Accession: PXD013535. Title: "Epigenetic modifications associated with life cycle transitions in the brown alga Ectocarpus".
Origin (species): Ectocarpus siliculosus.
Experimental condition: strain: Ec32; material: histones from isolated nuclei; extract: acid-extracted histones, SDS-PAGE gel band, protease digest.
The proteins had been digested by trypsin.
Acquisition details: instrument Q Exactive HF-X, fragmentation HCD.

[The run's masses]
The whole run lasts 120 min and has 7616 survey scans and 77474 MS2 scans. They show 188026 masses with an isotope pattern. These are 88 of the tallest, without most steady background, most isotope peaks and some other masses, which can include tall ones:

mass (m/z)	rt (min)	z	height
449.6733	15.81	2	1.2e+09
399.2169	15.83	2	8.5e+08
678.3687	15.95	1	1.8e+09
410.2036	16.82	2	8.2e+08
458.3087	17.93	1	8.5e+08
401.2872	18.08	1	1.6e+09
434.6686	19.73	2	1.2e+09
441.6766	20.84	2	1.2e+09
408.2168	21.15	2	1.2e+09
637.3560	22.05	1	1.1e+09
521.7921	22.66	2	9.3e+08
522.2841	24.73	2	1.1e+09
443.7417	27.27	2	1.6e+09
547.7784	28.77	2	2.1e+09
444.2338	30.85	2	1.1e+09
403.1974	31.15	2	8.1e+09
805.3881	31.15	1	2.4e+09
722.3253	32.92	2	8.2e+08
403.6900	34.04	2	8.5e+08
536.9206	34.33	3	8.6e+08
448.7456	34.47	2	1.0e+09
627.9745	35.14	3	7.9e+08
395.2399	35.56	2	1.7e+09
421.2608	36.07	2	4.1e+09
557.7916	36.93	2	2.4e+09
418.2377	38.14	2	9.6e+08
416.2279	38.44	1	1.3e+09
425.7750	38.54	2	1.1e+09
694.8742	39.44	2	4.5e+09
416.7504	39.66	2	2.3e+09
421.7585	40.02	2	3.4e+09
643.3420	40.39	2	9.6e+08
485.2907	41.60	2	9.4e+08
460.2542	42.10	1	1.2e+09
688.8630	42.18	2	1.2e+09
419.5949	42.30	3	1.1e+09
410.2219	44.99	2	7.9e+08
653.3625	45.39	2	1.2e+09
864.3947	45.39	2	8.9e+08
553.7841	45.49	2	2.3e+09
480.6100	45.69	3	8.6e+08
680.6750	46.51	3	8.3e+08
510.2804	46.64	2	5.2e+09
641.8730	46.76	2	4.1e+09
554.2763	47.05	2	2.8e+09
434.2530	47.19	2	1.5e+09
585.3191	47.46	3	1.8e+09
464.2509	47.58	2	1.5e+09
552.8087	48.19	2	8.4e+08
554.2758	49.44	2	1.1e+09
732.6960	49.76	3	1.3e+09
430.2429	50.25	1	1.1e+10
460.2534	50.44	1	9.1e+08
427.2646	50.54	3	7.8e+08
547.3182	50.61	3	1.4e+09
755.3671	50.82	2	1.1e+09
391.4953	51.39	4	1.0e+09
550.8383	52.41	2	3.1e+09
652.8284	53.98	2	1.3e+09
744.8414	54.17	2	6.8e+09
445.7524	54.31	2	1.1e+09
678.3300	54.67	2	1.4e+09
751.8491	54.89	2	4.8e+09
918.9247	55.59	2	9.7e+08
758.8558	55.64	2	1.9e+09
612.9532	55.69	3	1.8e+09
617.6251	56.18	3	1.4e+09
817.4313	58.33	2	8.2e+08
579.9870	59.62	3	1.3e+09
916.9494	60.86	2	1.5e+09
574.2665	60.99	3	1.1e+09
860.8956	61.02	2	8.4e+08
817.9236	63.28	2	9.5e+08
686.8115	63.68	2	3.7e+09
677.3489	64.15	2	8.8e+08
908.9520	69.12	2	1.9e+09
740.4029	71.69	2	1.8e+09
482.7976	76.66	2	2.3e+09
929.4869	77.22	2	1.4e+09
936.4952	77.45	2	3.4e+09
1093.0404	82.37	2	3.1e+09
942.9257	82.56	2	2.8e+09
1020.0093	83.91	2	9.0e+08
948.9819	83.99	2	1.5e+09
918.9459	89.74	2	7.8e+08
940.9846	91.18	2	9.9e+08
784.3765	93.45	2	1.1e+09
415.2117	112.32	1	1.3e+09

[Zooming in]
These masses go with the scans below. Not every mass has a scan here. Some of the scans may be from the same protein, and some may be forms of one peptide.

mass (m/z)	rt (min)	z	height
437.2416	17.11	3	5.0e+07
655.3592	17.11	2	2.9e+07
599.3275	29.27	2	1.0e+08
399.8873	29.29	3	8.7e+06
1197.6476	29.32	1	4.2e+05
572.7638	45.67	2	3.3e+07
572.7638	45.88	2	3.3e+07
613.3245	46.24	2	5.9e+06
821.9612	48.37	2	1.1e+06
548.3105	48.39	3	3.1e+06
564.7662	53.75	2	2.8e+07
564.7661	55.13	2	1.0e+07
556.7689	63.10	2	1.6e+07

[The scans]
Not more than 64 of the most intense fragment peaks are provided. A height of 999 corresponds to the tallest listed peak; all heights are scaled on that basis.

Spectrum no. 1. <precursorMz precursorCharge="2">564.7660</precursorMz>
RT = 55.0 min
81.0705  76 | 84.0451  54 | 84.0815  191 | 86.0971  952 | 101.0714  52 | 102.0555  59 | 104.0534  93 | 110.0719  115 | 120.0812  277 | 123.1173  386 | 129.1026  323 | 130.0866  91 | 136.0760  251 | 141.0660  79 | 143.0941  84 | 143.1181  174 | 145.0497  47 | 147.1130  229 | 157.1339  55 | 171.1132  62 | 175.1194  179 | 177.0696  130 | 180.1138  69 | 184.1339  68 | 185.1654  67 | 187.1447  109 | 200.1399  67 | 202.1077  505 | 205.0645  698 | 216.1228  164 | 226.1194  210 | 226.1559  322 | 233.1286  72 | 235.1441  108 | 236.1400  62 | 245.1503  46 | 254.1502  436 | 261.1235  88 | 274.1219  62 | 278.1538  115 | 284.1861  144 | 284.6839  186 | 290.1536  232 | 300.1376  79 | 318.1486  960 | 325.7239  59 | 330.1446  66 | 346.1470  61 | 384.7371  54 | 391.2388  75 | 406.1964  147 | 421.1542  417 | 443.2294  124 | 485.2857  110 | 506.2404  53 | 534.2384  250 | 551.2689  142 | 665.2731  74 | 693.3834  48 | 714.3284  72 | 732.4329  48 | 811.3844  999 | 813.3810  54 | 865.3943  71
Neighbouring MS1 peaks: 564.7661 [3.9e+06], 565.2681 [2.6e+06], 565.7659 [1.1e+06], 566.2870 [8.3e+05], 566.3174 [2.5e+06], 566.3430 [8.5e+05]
Interpretation: M(ox)GIPYC(cam)IMK - confident
Labelled peaks:
81.0705  76 = ? | 84.0451  54 = ? | 84.0815  191 = imm K-NH3 | 86.0971  952 = imm L/I | 101.0714  52 = ? | 102.0555  59 = ? | 104.0534  93 = imm M | 110.0719  115 = ? | 120.0812  277 = ? | 123.1173  386 = ? | 129.1026  323 = y1-H2O | 130.0866  91 = y1-NH3 | 136.0760  251 = imm Y | 141.0660  79 = b2-CH4SO | 143.0941  84 = ? | 143.1181  174 = internal-GI-CO | 145.0497  47 = ? | 147.1130  229 = y1 | 157.1339  55 = ? | 171.1132  62 = internal-GI | 175.1194  179 = ? | 177.0696  130 = a2 | 180.1138  69 = ? | 184.1339  68 = ? | 185.1654  67 = ? | 187.1447  109 = ? | 200.1399  67 = ? | 202.1077  505 = ? | 205.0645  698 = b2 | 216.1228  164 = ? | 226.1194  210 = ? | 226.1559  322 = ? | 233.1286  72 = internal-PY-CO | 235.1441  108 = ? | 236.1400  62 = ? | 245.1503  46 = ? | 254.1502  436 = b3-CH4SO | 261.1235  88 = internal-PY | 274.1219  62 = internal-C(cam)I | 278.1538  115 = y2 | 284.1861  144 = ? | 284.6839  186 = ? | 290.1536  232 = a3 | 300.1376  79 = b3-H2O | 318.1486  960 = b3 | 325.7239  59 = ? | 330.1446  66 = ? | 346.1470  61 = ? | 384.7371  54 = ? | 391.2388  75 = y3 | 406.1964  147 = y6²⁺ | 421.1542  417 = internal-PYC(cam) | 443.2294  124 = ? | 485.2857  110 = ? | 506.2404  53 = ? | 534.2384  250 = y4-NH3 | 551.2689  142 = y4 | 665.2731  74 = ? | 693.3834  48 = ? | 714.3284  72 = y5 | 732.4329  48 = ? | 811.3844  999 = y6 | 813.3810  54 = ? | 865.3943  71 = ?

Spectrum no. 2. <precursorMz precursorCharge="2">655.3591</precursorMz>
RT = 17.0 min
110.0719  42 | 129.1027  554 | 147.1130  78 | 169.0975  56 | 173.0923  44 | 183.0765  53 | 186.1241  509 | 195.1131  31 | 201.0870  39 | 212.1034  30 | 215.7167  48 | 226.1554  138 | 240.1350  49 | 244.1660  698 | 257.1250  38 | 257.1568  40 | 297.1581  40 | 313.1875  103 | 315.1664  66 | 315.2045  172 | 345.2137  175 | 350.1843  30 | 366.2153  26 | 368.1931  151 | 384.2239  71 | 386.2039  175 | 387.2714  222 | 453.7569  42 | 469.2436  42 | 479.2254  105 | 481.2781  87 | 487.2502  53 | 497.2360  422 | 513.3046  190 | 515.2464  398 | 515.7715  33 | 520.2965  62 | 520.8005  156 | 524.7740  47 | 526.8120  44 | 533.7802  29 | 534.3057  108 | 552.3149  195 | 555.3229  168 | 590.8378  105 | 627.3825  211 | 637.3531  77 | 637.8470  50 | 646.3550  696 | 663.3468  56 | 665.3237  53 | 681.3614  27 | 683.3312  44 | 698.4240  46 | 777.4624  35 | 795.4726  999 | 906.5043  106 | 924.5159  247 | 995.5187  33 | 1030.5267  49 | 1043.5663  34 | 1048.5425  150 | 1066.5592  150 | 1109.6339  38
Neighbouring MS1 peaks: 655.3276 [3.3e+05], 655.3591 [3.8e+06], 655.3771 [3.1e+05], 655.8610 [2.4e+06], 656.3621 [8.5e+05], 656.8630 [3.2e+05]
Interpretation: EAGKEPAPSKAPK - confident
Labelled peaks:
110.0719  42 = ? | 129.1027  554 = y1-H2O | 147.1130  78 = y1 | 169.0975  56 = internal-PA | 173.0923  44 = a2 | 183.0765  53 = b2-H2O | 186.1241  509 = internal-GK | 195.1131  31 = ? | 201.0870  39 = b2 | 212.1034  30 = ? | 215.7167  48 = ? | 226.1554  138 = y2-H2O | 240.1350  49 = ? | 244.1660  698 = y2 | 257.1250  38 = ? | 257.1568  40 = ? | 297.1581  40 = internal-GKE-H2O | 313.1875  103 = internal-PSK | 315.1664  66 = internal-GKE | 315.2045  172 = y3 | 345.2137  175 = ? | 350.1843  30 = ? | 366.2153  26 = ? | 368.1931  151 = b4-H2O | 384.2239  71 = internal-APSK | 386.2039  175 = b4 | 387.2714  222 = ? | 453.7569  42 = y9-H2O²⁺ | 469.2436  42 = ? | 479.2254  105 = ? | 481.2781  87 = internal-PAPSK | 487.2502  53 = a5 | 497.2360  422 = b5-H2O | 513.3046  190 = y5-NH3 | 515.2464  398 = b5 | 515.7715  33 = ? | 520.2965  62 = ? | 520.8005  156 = ? | 524.7740  47 = b11-H2O²⁺ | 526.8120  44 = y10²⁺ | 533.7802  29 = b11²⁺ | 534.3057  108 = ? | 552.3149  195 = internal-PAPSKA | 555.3229  168 = y11²⁺ | 590.8378  105 = y12²⁺ | 627.3825  211 = y6 | 637.3531  77 = ? | 637.8470  50 = ? | 646.3550  696 = prec-H2O²⁺ | 663.3468  56 = ? | 665.3237  53 = b7-H2O | 681.3614  27 = ? | 683.3312  44 = b7 | 698.4240  46 = y7 | 777.4624  35 = y8-H2O | 795.4726  999 = y8 | 906.5043  106 = y9-H2O | 924.5159  247 = y9 | 995.5187  33 = b10 | 1030.5267  49 = ? | 1043.5663  34 = ? | 1048.5425  150 = b11-H2O | 1066.5592  150 = b11 | 1109.6339  38 = y11

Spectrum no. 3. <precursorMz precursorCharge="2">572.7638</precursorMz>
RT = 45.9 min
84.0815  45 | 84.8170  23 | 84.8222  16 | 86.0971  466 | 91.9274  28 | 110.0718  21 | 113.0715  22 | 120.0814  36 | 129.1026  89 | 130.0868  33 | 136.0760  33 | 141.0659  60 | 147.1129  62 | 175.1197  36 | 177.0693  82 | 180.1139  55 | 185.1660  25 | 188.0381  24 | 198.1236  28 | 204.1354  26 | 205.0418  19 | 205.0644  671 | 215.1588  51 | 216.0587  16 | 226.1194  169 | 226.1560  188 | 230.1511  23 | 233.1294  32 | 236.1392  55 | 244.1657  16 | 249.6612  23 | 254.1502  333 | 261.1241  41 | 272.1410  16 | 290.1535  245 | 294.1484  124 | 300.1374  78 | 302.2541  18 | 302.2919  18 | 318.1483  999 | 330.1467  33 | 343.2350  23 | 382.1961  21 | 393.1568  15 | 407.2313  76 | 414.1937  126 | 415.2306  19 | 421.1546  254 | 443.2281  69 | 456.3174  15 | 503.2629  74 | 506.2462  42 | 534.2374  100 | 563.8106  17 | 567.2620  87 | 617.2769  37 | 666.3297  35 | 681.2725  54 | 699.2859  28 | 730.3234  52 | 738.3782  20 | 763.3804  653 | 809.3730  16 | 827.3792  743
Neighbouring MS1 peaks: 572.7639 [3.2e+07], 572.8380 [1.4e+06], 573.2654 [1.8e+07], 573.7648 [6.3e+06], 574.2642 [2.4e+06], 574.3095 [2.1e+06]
Compared with scan 1, this peptide measures about 16.00 Da heavier. The peaks in common include scan 1's b2, b3 and y1. Shifted by that mass: scan 1's y2 to 294.1484, y3 to 407.2313, y4 to 567.2620, y5 to 730.3234, y6 to 827.3792.
Interpretation: M(ox)GIPYC(cam)IM(ox)K - confident
Labelled peaks:
84.0815  45 = imm K-NH3 | 84.8170  23 = ? | 84.8222  16 = ? | 86.0971  466 = imm L/I | 91.9274  28 = ? | 110.0718  21 = ? | 113.0715  22 = ? | 120.0814  36 = ? | 129.1026  89 = y1-H2O | 130.0868  33 = y1-NH3 | 136.0760  33 = imm Y | 141.0659  60 = b2-CH4SO | 147.1129  62 = y1 | 175.1197  36 = ? | 177.0693  82 = a2 | 180.1139  55 = ? | 185.1660  25 = ? | 188.0381  24 = ? | 198.1236  28 = ? | 204.1354  26 = ? | 205.0418  19 = ? | 205.0644  671 = b2 | 215.1588  51 = ? | 216.0587  16 = ? | 226.1194  169 = ? | 226.1560  188 = ? | 230.1511  23 = y2-CH4SO | 233.1294  32 = internal-PY-CO | 236.1392  55 = ? | 244.1657  16 = ? | 249.6612  23 = ? | 254.1502  333 = b3-CH4SO | 261.1241  41 = internal-PY | 272.1410  16 = ? | 290.1535  245 = a3 | 294.1484  124 = y2 | 300.1374  78 = b3-H2O | 302.2541  18 = ? | 302.2919  18 = ? | 318.1483  999 = b3 | 330.1467  33 = ? | 343.2350  23 = y3-CH4SO | 382.1961  21 = y6-CH4SO²⁺ | 393.1568  15 = ? | 407.2313  76 = y3 | 414.1937  126 = y6²⁺ | 415.2306  19 = ? | 421.1546  254 = internal-PYC(cam) | 443.2281  69 = ? | 456.3174  15 = ? | 503.2629  74 = y4-CH4SO | 506.2462  42 = ? | 534.2374  100 = internal-IPYC(cam) | 563.8106  17 = ? | 567.2620  87 = y4 | 617.2769  37 = ? | 666.3297  35 = y5-CH4SO | 681.2725  54 = internal-PYC(cam)IM(ox) | 699.2859  28 = ? | 730.3234  52 = y5 | 738.3782  20 = ? | 763.3804  653 = y6-CH4SO | 809.3730  16 = ? | 827.3792  743 = y6

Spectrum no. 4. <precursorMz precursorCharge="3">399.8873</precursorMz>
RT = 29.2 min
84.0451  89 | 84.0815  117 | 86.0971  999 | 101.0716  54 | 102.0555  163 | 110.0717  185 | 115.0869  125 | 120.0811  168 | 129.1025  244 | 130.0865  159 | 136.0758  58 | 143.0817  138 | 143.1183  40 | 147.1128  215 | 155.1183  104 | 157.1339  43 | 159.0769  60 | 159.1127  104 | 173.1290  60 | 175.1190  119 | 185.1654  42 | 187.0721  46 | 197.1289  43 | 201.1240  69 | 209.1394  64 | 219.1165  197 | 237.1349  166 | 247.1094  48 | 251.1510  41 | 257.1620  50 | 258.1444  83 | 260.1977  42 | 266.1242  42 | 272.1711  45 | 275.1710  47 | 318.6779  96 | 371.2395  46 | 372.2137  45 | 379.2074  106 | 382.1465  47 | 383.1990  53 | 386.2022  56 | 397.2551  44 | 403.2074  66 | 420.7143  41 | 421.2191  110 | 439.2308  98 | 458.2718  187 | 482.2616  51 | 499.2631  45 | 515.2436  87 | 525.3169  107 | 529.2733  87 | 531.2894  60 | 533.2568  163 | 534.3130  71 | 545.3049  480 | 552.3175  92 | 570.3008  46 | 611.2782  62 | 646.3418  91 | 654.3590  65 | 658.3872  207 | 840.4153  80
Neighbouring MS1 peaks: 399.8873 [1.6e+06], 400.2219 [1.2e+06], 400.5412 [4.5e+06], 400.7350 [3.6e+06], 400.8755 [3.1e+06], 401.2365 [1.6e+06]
Interpretation: HVTTLIEEQK - confident
Labelled peaks:
84.0451  89 = imm E-H2O | 84.0815  117 = imm K-NH3 | 86.0971  999 = imm L/I | 101.0716  54 = imm Q | 102.0555  163 = imm E | 110.0717  185 = imm H | 115.0869  125 = ? | 120.0811  168 = ? | 129.1025  244 = y1-H2O | 130.0865  159 = y1-NH3 | 136.0758  58 = ? | 143.0817  138 = ? | 143.1183  40 = ? | 147.1128  215 = y1 | 155.1183  104 = ? | 157.1339  43 = ? | 159.0769  60 = ? | 159.1127  104 = ? | 173.1290  60 = ? | 175.1190  119 = ? | 185.1654  42 = ? | 187.0721  46 = ? | 197.1289  43 = ? | 201.1240  69 = ? | 209.1394  64 = a2 | 219.1165  197 = ? | 237.1349  166 = b2 | 247.1094  48 = ? | 251.1510  41 = ? | 257.1620  50 = y2-H2O | 258.1444  83 = y2-NH3 | 260.1977  42 = ? | 266.1242  42 = ? | 272.1711  45 = ? | 275.1710  47 = y2 | 318.6779  96 = ? | 371.2395  46 = ? | 372.2137  45 = ? | 379.2074  106 = ? | 382.1465  47 = ? | 383.1990  53 = ? | 386.2022  56 = y3-H2O | 397.2551  44 = ? | 403.2074  66 = ? | 420.7143  41 = ? | 421.2191  110 = b4-H2O | 439.2308  98 = b4 | 458.2718  187 = ? | 482.2616  51 = ? | 499.2631  45 = ? | 515.2436  87 = y4-H2O | 525.3169  107 = ? | 529.2733  87 = ? | 531.2894  60 = ? | 533.2568  163 = y4 | 534.3130  71 = ? | 545.3049  480 = ? | 552.3175  92 = b5 | 570.3008  46 = ? | 611.2782  62 = ? | 646.3418  91 = y5 | 654.3590  65 = ? | 658.3872  207 = ? | 840.4153  80 = ?

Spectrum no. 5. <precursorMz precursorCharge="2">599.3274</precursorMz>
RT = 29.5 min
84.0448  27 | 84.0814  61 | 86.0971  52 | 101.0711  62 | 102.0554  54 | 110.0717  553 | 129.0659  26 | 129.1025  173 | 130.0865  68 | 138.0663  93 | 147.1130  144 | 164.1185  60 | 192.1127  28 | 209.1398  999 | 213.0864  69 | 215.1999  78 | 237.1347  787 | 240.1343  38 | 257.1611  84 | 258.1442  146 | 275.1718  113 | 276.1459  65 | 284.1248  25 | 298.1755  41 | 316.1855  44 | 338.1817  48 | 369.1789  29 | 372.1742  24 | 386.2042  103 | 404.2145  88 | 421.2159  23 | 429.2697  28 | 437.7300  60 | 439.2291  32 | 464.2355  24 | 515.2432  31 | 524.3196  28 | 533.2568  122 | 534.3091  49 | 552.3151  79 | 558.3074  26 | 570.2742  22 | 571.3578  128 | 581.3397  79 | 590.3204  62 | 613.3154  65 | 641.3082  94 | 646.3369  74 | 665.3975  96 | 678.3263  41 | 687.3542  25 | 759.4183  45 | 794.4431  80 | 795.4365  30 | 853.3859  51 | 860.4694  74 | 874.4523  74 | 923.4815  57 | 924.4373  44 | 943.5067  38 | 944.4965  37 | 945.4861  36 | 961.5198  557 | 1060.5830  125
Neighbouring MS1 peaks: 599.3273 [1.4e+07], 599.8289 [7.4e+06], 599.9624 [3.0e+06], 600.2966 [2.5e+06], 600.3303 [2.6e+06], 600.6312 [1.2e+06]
Same neutral mass as scan 4, in a different charge state and at about the same time. Shared peaks include scan 4's b2, b4, b5, y1, y2, y4 and y5.
Interpretation: HVTTLIEEQK - confident
Labelled peaks:
84.0448  27 = imm E-H2O | 84.0814  61 = imm K-NH3 | 86.0971  52 = imm L/I | 101.0711  62 = imm Q | 102.0554  54 = imm E | 110.0717  553 = imm H | 129.0659  26 = ? | 129.1025  173 = y1-H2O | 130.0865  68 = y1-NH3 | 138.0663  93 = ? | 147.1130  144 = y1 | 164.1185  60 = ? | 192.1127  28 = ? | 209.1398  999 = a2 | 213.0864  69 = ? | 215.1999  78 = ? | 237.1347  787 = b2 | 240.1343  38 = ? | 257.1611  84 = y2-H2O | 258.1442  146 = y2-NH3 | 275.1718  113 = y2 | 276.1459  65 = ? | 284.1248  25 = ? | 298.1755  41 = internal-TTL-H2O | 316.1855  44 = internal-TTL | 338.1817  48 = b3 | 369.1789  29 = ? | 372.1742  24 = internal-IEE | 386.2042  103 = y3-H2O | 404.2145  88 = y3 | 421.2159  23 = b4-H2O | 429.2697  28 = internal-TTLI | 437.7300  60 = ? | 439.2291  32 = b4 | 464.2355  24 = ? | 515.2432  31 = y4-H2O | 524.3196  28 = a5 | 533.2568  122 = y4 | 534.3091  49 = b5-H2O | 552.3151  79 = b5 | 558.3074  26 = ? | 570.2742  22 = ? | 571.3578  128 = ? | 581.3397  79 = ? | 590.3204  62 = prec-H2O²⁺ | 613.3154  65 = ? | 641.3082  94 = ? | 646.3369  74 = y5 | 665.3975  96 = b6 | 678.3263  41 = ? | 687.3542  25 = ? | 759.4183  45 = y6 | 794.4431  80 = b7 | 795.4365  30 = ? | 853.3859  51 = ? | 860.4694  74 = y7 | 874.4523  74 = ? | 923.4815  57 = b8 | 924.4373  44 = ? | 943.5067  38 = y8-H2O | 944.4965  37 = y8-NH3 | 945.4861  36 = ? | 961.5198  557 = y8 | 1060.5830  125 = y9

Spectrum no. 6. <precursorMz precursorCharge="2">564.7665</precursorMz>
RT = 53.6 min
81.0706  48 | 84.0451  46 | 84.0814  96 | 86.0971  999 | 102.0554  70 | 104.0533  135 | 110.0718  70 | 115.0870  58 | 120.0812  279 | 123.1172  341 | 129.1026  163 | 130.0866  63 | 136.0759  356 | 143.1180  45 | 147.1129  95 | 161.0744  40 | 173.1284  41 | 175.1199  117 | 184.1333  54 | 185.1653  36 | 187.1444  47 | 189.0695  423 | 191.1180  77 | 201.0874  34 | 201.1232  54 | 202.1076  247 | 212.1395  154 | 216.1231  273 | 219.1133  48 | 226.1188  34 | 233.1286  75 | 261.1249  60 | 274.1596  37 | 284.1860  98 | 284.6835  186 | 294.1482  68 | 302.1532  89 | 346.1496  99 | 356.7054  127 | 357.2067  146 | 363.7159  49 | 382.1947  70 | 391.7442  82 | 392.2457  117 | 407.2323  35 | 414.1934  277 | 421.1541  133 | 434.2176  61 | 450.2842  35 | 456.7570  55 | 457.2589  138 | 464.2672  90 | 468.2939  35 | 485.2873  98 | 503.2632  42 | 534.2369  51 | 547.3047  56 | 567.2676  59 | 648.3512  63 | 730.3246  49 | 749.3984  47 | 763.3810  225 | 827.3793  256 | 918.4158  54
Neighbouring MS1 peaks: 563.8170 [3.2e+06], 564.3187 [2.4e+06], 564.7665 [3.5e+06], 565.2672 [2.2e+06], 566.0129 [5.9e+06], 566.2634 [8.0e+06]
Compared with scan 3, the neutral mass is about 15.99 Da lighter. Recurring here: that scan's y1, y2, y3, y4, y5, y6 and y6²⁺. Moved by the same mass: that scan's b2 to 189.0695, b3 to 302.1532.
Interpretation: MGIPYC(cam)IM(ox)K - confident
Labelled peaks:
81.0706  48 = ? | 84.0451  46 = ? | 84.0814  96 = imm K-NH3 | 86.0971  999 = imm L/I | 102.0554  70 = ? | 104.0533  135 = imm M | 110.0718  70 = ? | 115.0870  58 = ? | 120.0812  279 = ? | 123.1172  341 = ? | 129.1026  163 = y1-H2O | 130.0866  63 = y1-NH3 | 136.0759  356 = imm Y | 143.1180  45 = ? | 147.1129  95 = y1 | 161.0744  40 = a2 | 173.1284  41 = ? | 175.1199  117 = ? | 184.1333  54 = ? | 185.1653  36 = ? | 187.1444  47 = ? | 189.0695  423 = b2 | 191.1180  77 = ? | 201.0874  34 = ? | 201.1232  54 = ? | 202.1076  247 = ? | 212.1395  154 = ? | 216.1231  273 = ? | 219.1133  48 = ? | 226.1188  34 = ? | 233.1286  75 = ? | 261.1249  60 = ? | 274.1596  37 = a3 | 284.1860  98 = ? | 284.6835  186 = ? | 294.1482  68 = y2 | 302.1532  89 = b3 | 346.1496  99 = ? | 356.7054  127 = ? | 357.2067  146 = ? | 363.7159  49 = ? | 382.1947  70 = y6-CH4SO²⁺ | 391.7442  82 = ? | 392.2457  117 = ? | 407.2323  35 = y3 | 414.1934  277 = y6²⁺ | 421.1541  133 = internal-PYC(cam) | 434.2176  61 = ? | 450.2842  35 = ? | 456.7570  55 = ? | 457.2589  138 = ? | 464.2672  90 = ? | 468.2939  35 = ? | 485.2873  98 = ? | 503.2632  42 = y4-CH4SO | 534.2369  51 = internal-IPYC(cam) | 547.3047  56 = ? | 567.2676  59 = y4 | 648.3512  63 = ? | 730.3246  49 = y5 | 749.3984  47 = ? | 763.3810  225 = y6-CH4SO | 827.3793  256 = y6 | 918.4158  54 = b8-CH4SO

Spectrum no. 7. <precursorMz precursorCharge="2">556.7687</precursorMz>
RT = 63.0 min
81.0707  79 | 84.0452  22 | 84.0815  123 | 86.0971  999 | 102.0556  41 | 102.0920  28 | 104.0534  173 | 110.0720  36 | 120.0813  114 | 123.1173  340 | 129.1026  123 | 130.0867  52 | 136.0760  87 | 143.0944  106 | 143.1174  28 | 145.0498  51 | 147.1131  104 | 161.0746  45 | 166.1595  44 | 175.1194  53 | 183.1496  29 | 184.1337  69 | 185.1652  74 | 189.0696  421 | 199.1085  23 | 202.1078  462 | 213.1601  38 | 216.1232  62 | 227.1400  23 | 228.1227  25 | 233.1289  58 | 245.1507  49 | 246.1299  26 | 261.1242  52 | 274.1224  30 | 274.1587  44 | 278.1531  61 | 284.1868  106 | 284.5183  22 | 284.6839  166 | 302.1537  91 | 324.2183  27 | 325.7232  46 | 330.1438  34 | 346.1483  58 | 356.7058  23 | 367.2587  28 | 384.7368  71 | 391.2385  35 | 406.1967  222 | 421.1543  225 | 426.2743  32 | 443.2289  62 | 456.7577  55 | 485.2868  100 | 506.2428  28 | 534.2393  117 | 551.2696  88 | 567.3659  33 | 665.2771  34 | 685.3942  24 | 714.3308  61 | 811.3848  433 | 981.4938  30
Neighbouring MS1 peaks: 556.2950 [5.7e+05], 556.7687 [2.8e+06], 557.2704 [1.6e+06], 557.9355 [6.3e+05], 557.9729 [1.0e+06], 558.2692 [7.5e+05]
Relative to scan 1, this peptide measures about 15.99 Da lighter. Recurring here: scan 1's y1, y2, y3, y4, y5, y6 and y6²⁺. Moved by the same mass: scan 1's b2 to 189.0696, b3 to 302.1537.
Interpretation: MGIPYC(cam)IMK - confident
Labelled peaks:
81.0707  79 = ? | 84.0452  22 = ? | 84.0815  123 = imm K-NH3 | 86.0971  999 = imm L/I | 102.0556  41 = ? | 102.0920  28 = ? | 104.0534  173 = imm M | 110.0720  36 = ? | 120.0813  114 = ? | 123.1173  340 = ? | 129.1026  123 = y1-H2O | 130.0867  52 = y1-NH3 | 136.0760  87 = imm Y | 143.0944  106 = ? | 143.1174  28 = ? | 145.0498  51 = ? | 147.1131  104 = y1 | 161.0746  45 = a2 | 166.1595  44 = ? | 175.1194  53 = ? | 183.1496  29 = ? | 184.1337  69 = ? | 185.1652  74 = ? | 189.0696  421 = b2 | 199.1085  23 = ? | 202.1078  462 = ? | 213.1601  38 = ? | 216.1232  62 = ? | 227.1400  23 = ? | 228.1227  25 = ? | 233.1289  58 = ? | 245.1507  49 = ? | 246.1299  26 = internal-C(cam)I-CO | 261.1242  52 = y2-NH3 | 274.1224  30 = internal-C(cam)I | 274.1587  44 = a3 | 278.1531  61 = y2 | 284.1868  106 = ? | 284.5183  22 = ? | 284.6839  166 = ? | 302.1537  91 = b3 | 324.2183  27 = ? | 325.7232  46 = ? | 330.1438  34 = ? | 346.1483  58 = ? | 356.7058  23 = ? | 367.2587  28 = ? | 384.7368  71 = ? | 391.2385  35 = y3 | 406.1967  222 = y6²⁺ | 421.1543  225 = internal-PYC(cam) | 426.2743  32 = ? | 443.2289  62 = ? | 456.7577  55 = ? | 485.2868  100 = ? | 506.2428  28 = ? | 534.2393  117 = y4-NH3 | 551.2696  88 = y4 | 567.3659  33 = ? | 665.2771  34 = internal-PYC(cam)IM | 685.3942  24 = ? | 714.3308  61 = y5 | 811.3848  433 = y6 | 981.4938  30 = y8

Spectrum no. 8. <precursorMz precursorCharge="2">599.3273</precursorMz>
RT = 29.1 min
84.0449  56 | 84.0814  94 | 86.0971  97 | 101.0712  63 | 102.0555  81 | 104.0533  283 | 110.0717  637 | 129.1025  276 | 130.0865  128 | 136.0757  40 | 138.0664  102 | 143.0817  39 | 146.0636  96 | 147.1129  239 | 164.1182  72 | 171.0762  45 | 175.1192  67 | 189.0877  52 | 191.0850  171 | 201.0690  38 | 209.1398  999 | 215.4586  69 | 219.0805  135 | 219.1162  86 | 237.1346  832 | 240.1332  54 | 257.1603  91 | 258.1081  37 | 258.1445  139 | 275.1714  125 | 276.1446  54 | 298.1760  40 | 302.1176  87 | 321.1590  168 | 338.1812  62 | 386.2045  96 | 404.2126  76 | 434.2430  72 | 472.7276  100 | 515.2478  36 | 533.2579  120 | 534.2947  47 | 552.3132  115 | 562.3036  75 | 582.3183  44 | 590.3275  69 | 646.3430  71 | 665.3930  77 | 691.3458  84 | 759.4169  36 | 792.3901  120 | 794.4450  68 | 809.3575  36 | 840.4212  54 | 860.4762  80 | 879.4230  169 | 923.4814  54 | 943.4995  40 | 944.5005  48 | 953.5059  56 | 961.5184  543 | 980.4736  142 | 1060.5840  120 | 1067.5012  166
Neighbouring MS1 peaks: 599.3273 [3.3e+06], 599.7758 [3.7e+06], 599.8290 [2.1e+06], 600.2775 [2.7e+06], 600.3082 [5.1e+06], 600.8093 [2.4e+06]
Same neutral mass as scan 4, at another charge and at about the same time. Shared peaks include that scan's b2, b5, y1, y2, y4 and y5.
Interpretation: HVTTLIEEQK - confident
Labelled peaks:
84.0449  56 = imm E-H2O | 84.0814  94 = imm K-NH3 | 86.0971  97 = imm L/I | 101.0712  63 = imm Q | 102.0555  81 = imm E | 104.0533  283 = ? | 110.0717  637 = imm H | 129.1025  276 = y1-H2O | 130.0865  128 = y1-NH3 | 136.0757  40 = ? | 138.0664  102 = ? | 143.0817  39 = ? | 146.0636  96 = ? | 147.1129  239 = y1 | 164.1182  72 = ? | 171.0762  45 = ? | 175.1192  67 = ? | 189.0877  52 = ? | 191.0850  171 = ? | 201.0690  38 = ? | 209.1398  999 = a2 | 215.4586  69 = ? | 219.0805  135 = ? | 219.1162  86 = ? | 237.1346  832 = b2 | 240.1332  54 = ? | 257.1603  91 = y2-H2O | 258.1081  37 = internal-EQ | 258.1445  139 = y2-NH3 | 275.1714  125 = y2 | 276.1446  54 = ? | 298.1760  40 = ? | 302.1176  87 = ? | 321.1590  168 = ? | 338.1812  62 = b3 | 386.2045  96 = y3-H2O | 404.2126  76 = y3 | 434.2430  72 = ? | 472.7276  100 = ? | 515.2478  36 = y4-H2O | 533.2579  120 = y4 | 534.2947  47 = b5-H2O | 552.3132  115 = b5 | 562.3036  75 = ? | 582.3183  44 = ? | 590.3275  69 = prec-H2O²⁺ | 646.3430  71 = y5 | 665.3930  77 = b6 | 691.3458  84 = ? | 759.4169  36 = y6 | 792.3901  120 = ? | 794.4450  68 = b7 | 809.3575  36 = ? | 840.4212  54 = ? | 860.4762  80 = y7 | 879.4230  169 = ? | 923.4814  54 = b8 | 943.4995  40 = y8-H2O | 944.5005  48 = y8-NH3 | 953.5059  56 = ? | 961.5184  543 = y8 | 980.4736  142 = ? | 1060.5840  120 = y9 | 1067.5012  166 = ?

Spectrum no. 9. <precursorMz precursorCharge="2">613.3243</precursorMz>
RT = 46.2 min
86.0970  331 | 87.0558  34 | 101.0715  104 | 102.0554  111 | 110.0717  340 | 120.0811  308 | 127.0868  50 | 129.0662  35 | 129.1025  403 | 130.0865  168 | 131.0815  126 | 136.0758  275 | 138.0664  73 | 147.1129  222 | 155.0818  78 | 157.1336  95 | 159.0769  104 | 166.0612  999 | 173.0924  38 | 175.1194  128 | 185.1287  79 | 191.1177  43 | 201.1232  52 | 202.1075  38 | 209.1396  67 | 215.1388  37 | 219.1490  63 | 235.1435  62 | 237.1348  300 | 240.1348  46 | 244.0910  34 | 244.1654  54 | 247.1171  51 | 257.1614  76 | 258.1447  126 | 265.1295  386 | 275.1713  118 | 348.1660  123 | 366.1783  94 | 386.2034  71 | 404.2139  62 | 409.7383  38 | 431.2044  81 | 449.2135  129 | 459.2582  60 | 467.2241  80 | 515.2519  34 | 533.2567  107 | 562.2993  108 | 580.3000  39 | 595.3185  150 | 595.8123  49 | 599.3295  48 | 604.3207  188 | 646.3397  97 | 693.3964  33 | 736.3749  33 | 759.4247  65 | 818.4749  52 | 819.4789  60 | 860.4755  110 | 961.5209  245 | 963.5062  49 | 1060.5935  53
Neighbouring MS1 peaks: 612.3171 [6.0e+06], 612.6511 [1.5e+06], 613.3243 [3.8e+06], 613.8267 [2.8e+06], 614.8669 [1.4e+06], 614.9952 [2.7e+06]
Relative to scan 5, the neutral mass is about 27.99 Da heavier. Recurring here: scan 5's y2, y3, y4, y5, y6, y7, y8 and y9. Shifted by that mass: scan 5's b2 to 265.1295, b3 to 366.1783, b4 to 467.2241, b6 to 693.3964.
Interpretation: (fo)-HVTTLIEEQK - fairly confident
Labelled peaks:
86.0970  331 = imm L/I | 87.0558  34 = ? | 101.0715  104 = imm Q | 102.0554  111 = imm E | 110.0717  340 = imm H | 120.0811  308 = ? | 127.0868  50 = ? | 129.0662  35 = ? | 129.1025  403 = y1-H2O | 130.0865  168 = y1-NH3 | 131.0815  126 = ? | 136.0758  275 = ? | 138.0664  73 = a1 | 147.1129  222 = y1 | 155.0818  78 = ? | 157.1336  95 = ? | 159.0769  104 = ? | 166.0612  999 = b1 | 173.0924  38 = ? | 175.1194  128 = ? | 185.1287  79 = ? | 191.1177  43 = ? | 201.1232  52 = internal-VT | 202.1075  38 = ? | 209.1396  67 = ? | 215.1388  37 = internal-TL | 219.1490  63 = ? | 235.1435  62 = ? | 237.1348  300 = a2 | 240.1348  46 = ? | 244.0910  34 = ? | 244.1654  54 = ? | 247.1171  51 = b2-H2O | 257.1614  76 = y2-H2O | 258.1447  126 = y2-NH3 | 265.1295  386 = b2 | 275.1713  118 = y2 | 348.1660  123 = b3-H2O | 366.1783  94 = b3 | 386.2034  71 = y3-H2O | 404.2139  62 = y3 | 409.7383  38 = ? | 431.2044  81 = ? | 449.2135  129 = b4-H2O | 459.2582  60 = ? | 467.2241  80 = b4 | 515.2519  34 = ? | 533.2567  107 = y4 | 562.2993  108 = b5-H2O | 580.3000  39 = ? | 595.3185  150 = ? | 595.8123  49 = ? | 599.3295  48 = ? | 604.3207  188 = prec-H2O²⁺ | 646.3397  97 = y5 | 693.3964  33 = b6 | 736.3749  33 = ? | 759.4247  65 = y6 | 818.4749  52 = ? | 819.4789  60 = ? | 860.4755  110 = y7 | 961.5209  245 = y8 | 963.5062  49 = ? | 1060.5935  53 = y9

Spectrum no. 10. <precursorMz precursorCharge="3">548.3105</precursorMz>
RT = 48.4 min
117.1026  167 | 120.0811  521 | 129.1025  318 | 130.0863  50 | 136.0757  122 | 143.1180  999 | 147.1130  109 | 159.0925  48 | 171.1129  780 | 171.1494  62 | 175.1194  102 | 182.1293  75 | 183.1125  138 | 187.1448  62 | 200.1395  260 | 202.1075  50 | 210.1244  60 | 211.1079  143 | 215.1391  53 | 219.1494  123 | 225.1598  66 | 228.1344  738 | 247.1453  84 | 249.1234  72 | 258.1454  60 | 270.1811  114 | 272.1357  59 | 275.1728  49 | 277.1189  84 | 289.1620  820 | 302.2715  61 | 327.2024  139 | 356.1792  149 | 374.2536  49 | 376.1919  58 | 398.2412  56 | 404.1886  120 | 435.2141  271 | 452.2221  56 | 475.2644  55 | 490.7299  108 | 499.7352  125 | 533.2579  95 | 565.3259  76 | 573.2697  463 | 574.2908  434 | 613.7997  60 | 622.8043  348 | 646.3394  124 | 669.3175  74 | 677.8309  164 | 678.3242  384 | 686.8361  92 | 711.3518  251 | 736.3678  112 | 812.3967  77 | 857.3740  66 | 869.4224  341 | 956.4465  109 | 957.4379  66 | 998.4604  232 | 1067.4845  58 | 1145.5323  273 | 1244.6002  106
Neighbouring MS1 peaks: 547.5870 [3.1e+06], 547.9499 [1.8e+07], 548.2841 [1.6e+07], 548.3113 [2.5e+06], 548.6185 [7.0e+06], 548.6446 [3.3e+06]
Compared with scan 5, this peptide measures about 445.27 Da heavier. The peaks in common include scan 5's y1, y2, y4 and y5.
Interpretation: FGLKHVTTLIEEQK - fairly confident
Labelled peaks:
117.1026  167 = ? | 120.0811  521 = imm F | 129.1025  318 = y1-H2O | 130.0863  50 = y1-NH3 | 136.0757  122 = ? | 143.1180  999 = ? | 147.1130  109 = y1 | 159.0925  48 = ? | 171.1129  780 = ? | 171.1494  62 = ? | 175.1194  102 = ? | 182.1293  75 = ? | 183.1125  138 = ? | 187.1448  62 = ? | 200.1395  260 = ? | 202.1075  50 = ? | 210.1244  60 = ? | 211.1079  143 = ? | 215.1391  53 = ? | 219.1494  123 = ? | 225.1598  66 = ? | 228.1344  738 = ? | 247.1453  84 = ? | 249.1234  72 = ? | 258.1454  60 = y2-NH3 | 270.1811  114 = ? | 272.1357  59 = ? | 275.1728  49 = y2 | 277.1189  84 = ? | 289.1620  820 = ? | 302.2715  61 = ? | 327.2024  139 = ? | 356.1792  149 = ? | 374.2536  49 = ? | 376.1919  58 = ? | 398.2412  56 = ? | 404.1886  120 = ? | 435.2141  271 = ? | 452.2221  56 = ? | 475.2644  55 = ? | 490.7299  108 = ? | 499.7352  125 = ? | 533.2579  95 = y4 | 565.3259  76 = b5-H2O | 573.2697  463 = ? | 574.2908  434 = ? | 613.7997  60 = ? | 622.8043  348 = ? | 646.3394  124 = y5 | 669.3175  74 = ? | 677.8309  164 = ? | 678.3242  384 = ? | 686.8361  92 = ? | 711.3518  251 = ? | 736.3678  112 = ? | 812.3967  77 = ? | 857.3740  66 = ? | 869.4224  341 = ? | 956.4465  109 = ? | 957.4379  66 = ? | 998.4604  232 = ? | 1067.4845  58 = ? | 1145.5323  273 = ? | 1244.6002  106 = ?

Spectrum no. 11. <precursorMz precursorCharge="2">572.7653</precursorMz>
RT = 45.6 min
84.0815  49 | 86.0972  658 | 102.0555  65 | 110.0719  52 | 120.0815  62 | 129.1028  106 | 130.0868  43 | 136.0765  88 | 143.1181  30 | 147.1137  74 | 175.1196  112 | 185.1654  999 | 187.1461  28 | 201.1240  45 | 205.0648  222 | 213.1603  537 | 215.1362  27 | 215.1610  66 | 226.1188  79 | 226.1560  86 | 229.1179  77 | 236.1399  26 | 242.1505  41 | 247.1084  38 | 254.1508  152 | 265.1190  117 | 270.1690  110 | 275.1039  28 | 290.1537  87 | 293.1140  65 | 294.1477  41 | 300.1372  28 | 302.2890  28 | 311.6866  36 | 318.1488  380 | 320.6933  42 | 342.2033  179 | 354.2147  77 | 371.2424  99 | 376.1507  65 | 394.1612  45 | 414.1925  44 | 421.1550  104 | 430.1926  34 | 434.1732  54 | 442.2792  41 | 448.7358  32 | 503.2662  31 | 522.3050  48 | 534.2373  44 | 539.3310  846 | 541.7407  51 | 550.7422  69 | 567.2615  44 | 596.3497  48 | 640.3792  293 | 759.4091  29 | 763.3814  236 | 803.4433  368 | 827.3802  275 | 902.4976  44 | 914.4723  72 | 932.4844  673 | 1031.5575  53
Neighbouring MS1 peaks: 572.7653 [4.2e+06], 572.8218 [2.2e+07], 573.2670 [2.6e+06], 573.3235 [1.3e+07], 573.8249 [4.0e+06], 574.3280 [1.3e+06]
Same precursor as scan 3 and at about the same time. Recurring here: scan 3's b2, b3, y1, y2, y4, y6 and y6²⁺.
Interpretation: M(ox)GIPYC(cam)IM(ox)K - confident
Labelled peaks:
84.0815  49 = imm K-NH3 | 86.0972  658 = imm L/I | 102.0555  65 = ? | 110.0719  52 = ? | 120.0815  62 = ? | 129.1028  106 = y1-H2O | 130.0868  43 = y1-NH3 | 136.0765  88 = imm Y | 143.1181  30 = ? | 147.1137  74 = y1 | 175.1196  112 = ? | 185.1654  999 = ? | 187.1461  28 = ? | 201.1240  45 = ? | 205.0648  222 = b2 | 213.1603  537 = ? | 215.1362  27 = ? | 215.1610  66 = ? | 226.1188  79 = ? | 226.1560  86 = ? | 229.1179  77 = ? | 236.1399  26 = ? | 242.1505  41 = ? | 247.1084  38 = ? | 254.1508  152 = b3-CH4SO | 265.1190  117 = ? | 270.1690  110 = ? | 275.1039  28 = ? | 290.1537  87 = a3 | 293.1140  65 = ? | 294.1477  41 = y2 | 300.1372  28 = b3-H2O | 302.2890  28 = ? | 311.6866  36 = ? | 318.1488  380 = b3 | 320.6933  42 = ? | 342.2033  179 = ? | 354.2147  77 = ? | 371.2424  99 = ? | 376.1507  65 = ? | 394.1612  45 = ? | 414.1925  44 = y6²⁺ | 421.1550  104 = internal-PYC(cam) | 430.1926  34 = ? | 434.1732  54 = ? | 442.2792  41 = ? | 448.7358  32 = ? | 503.2662  31 = y4-CH4SO | 522.3050  48 = ? | 534.2373  44 = internal-IPYC(cam) | 539.3310  846 = ? | 541.7407  51 = ? | 550.7422  69 = ? | 567.2615  44 = y4 | 596.3497  48 = ? | 640.3792  293 = ? | 759.4091  29 = ? | 763.3814  236 = y6-CH4SO | 803.4433  368 = ? | 827.3802  275 = y6 | 902.4976  44 = ? | 914.4723  72 = ? | 932.4844  673 = ? | 1031.5575  53 = ?
Probably mixed in: LVEYTPAPVR (2+), giving y1 175.1196, b2 213.1603, b3 342.2033, y3 371.2424, y4 442.2792, y5 539.3310, y6 640.3792, y7 803.4433, y8 932.4844, y9 1031.5575

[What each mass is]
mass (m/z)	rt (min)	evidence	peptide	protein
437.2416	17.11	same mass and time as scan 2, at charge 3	EAGKEPAPSKAPK	60S ribosomal protein L7a (D8LN40)
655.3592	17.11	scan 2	EAGKEPAPSKAPK	60S ribosomal protein L7a (D8LN40)
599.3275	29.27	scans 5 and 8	HVTTLIEEQK	60S ribosomal protein L7a (D8LN40)
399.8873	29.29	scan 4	HVTTLIEEQK	60S ribosomal protein L7a (D8LN40)
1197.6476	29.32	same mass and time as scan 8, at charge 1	HVTTLIEEQK	60S ribosomal protein L7a (D8LN40)
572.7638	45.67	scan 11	M(ox)GIPYC(cam)IM(ox)K	60S ribosomal protein L7a (D8LN40)
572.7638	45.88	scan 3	M(ox)GIPYC(cam)IM(ox)K	60S ribosomal protein L7a (D8LN40)
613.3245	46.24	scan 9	(fo)-HVTTLIEEQK	60S ribosomal protein L7a (D8LN40)
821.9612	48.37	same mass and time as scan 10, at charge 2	FGLKHVTTLIEEQK	60S ribosomal protein L7a (D8LN40)
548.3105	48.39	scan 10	FGLKHVTTLIEEQK	60S ribosomal protein L7a (D8LN40)
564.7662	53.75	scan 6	MGIPYC(cam)IM(ox)K	60S ribosomal protein L7a (D8LN40)
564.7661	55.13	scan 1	M(ox)GIPYC(cam)IMK	60S ribosomal protein L7a (D8LN40)
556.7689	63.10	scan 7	MGIPYC(cam)IMK	60S ribosomal protein L7a (D8LN40)

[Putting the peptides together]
- Scans 1, 2, 3, 4, 5, 6, 7, 8, 9, 10 and 11: 4 peptides of 60S ribosomal protein L7a (Esi_0043_0040, D8LN40). These scans cover residues 114-126, 130-143 and 169-177 of its 256 residues.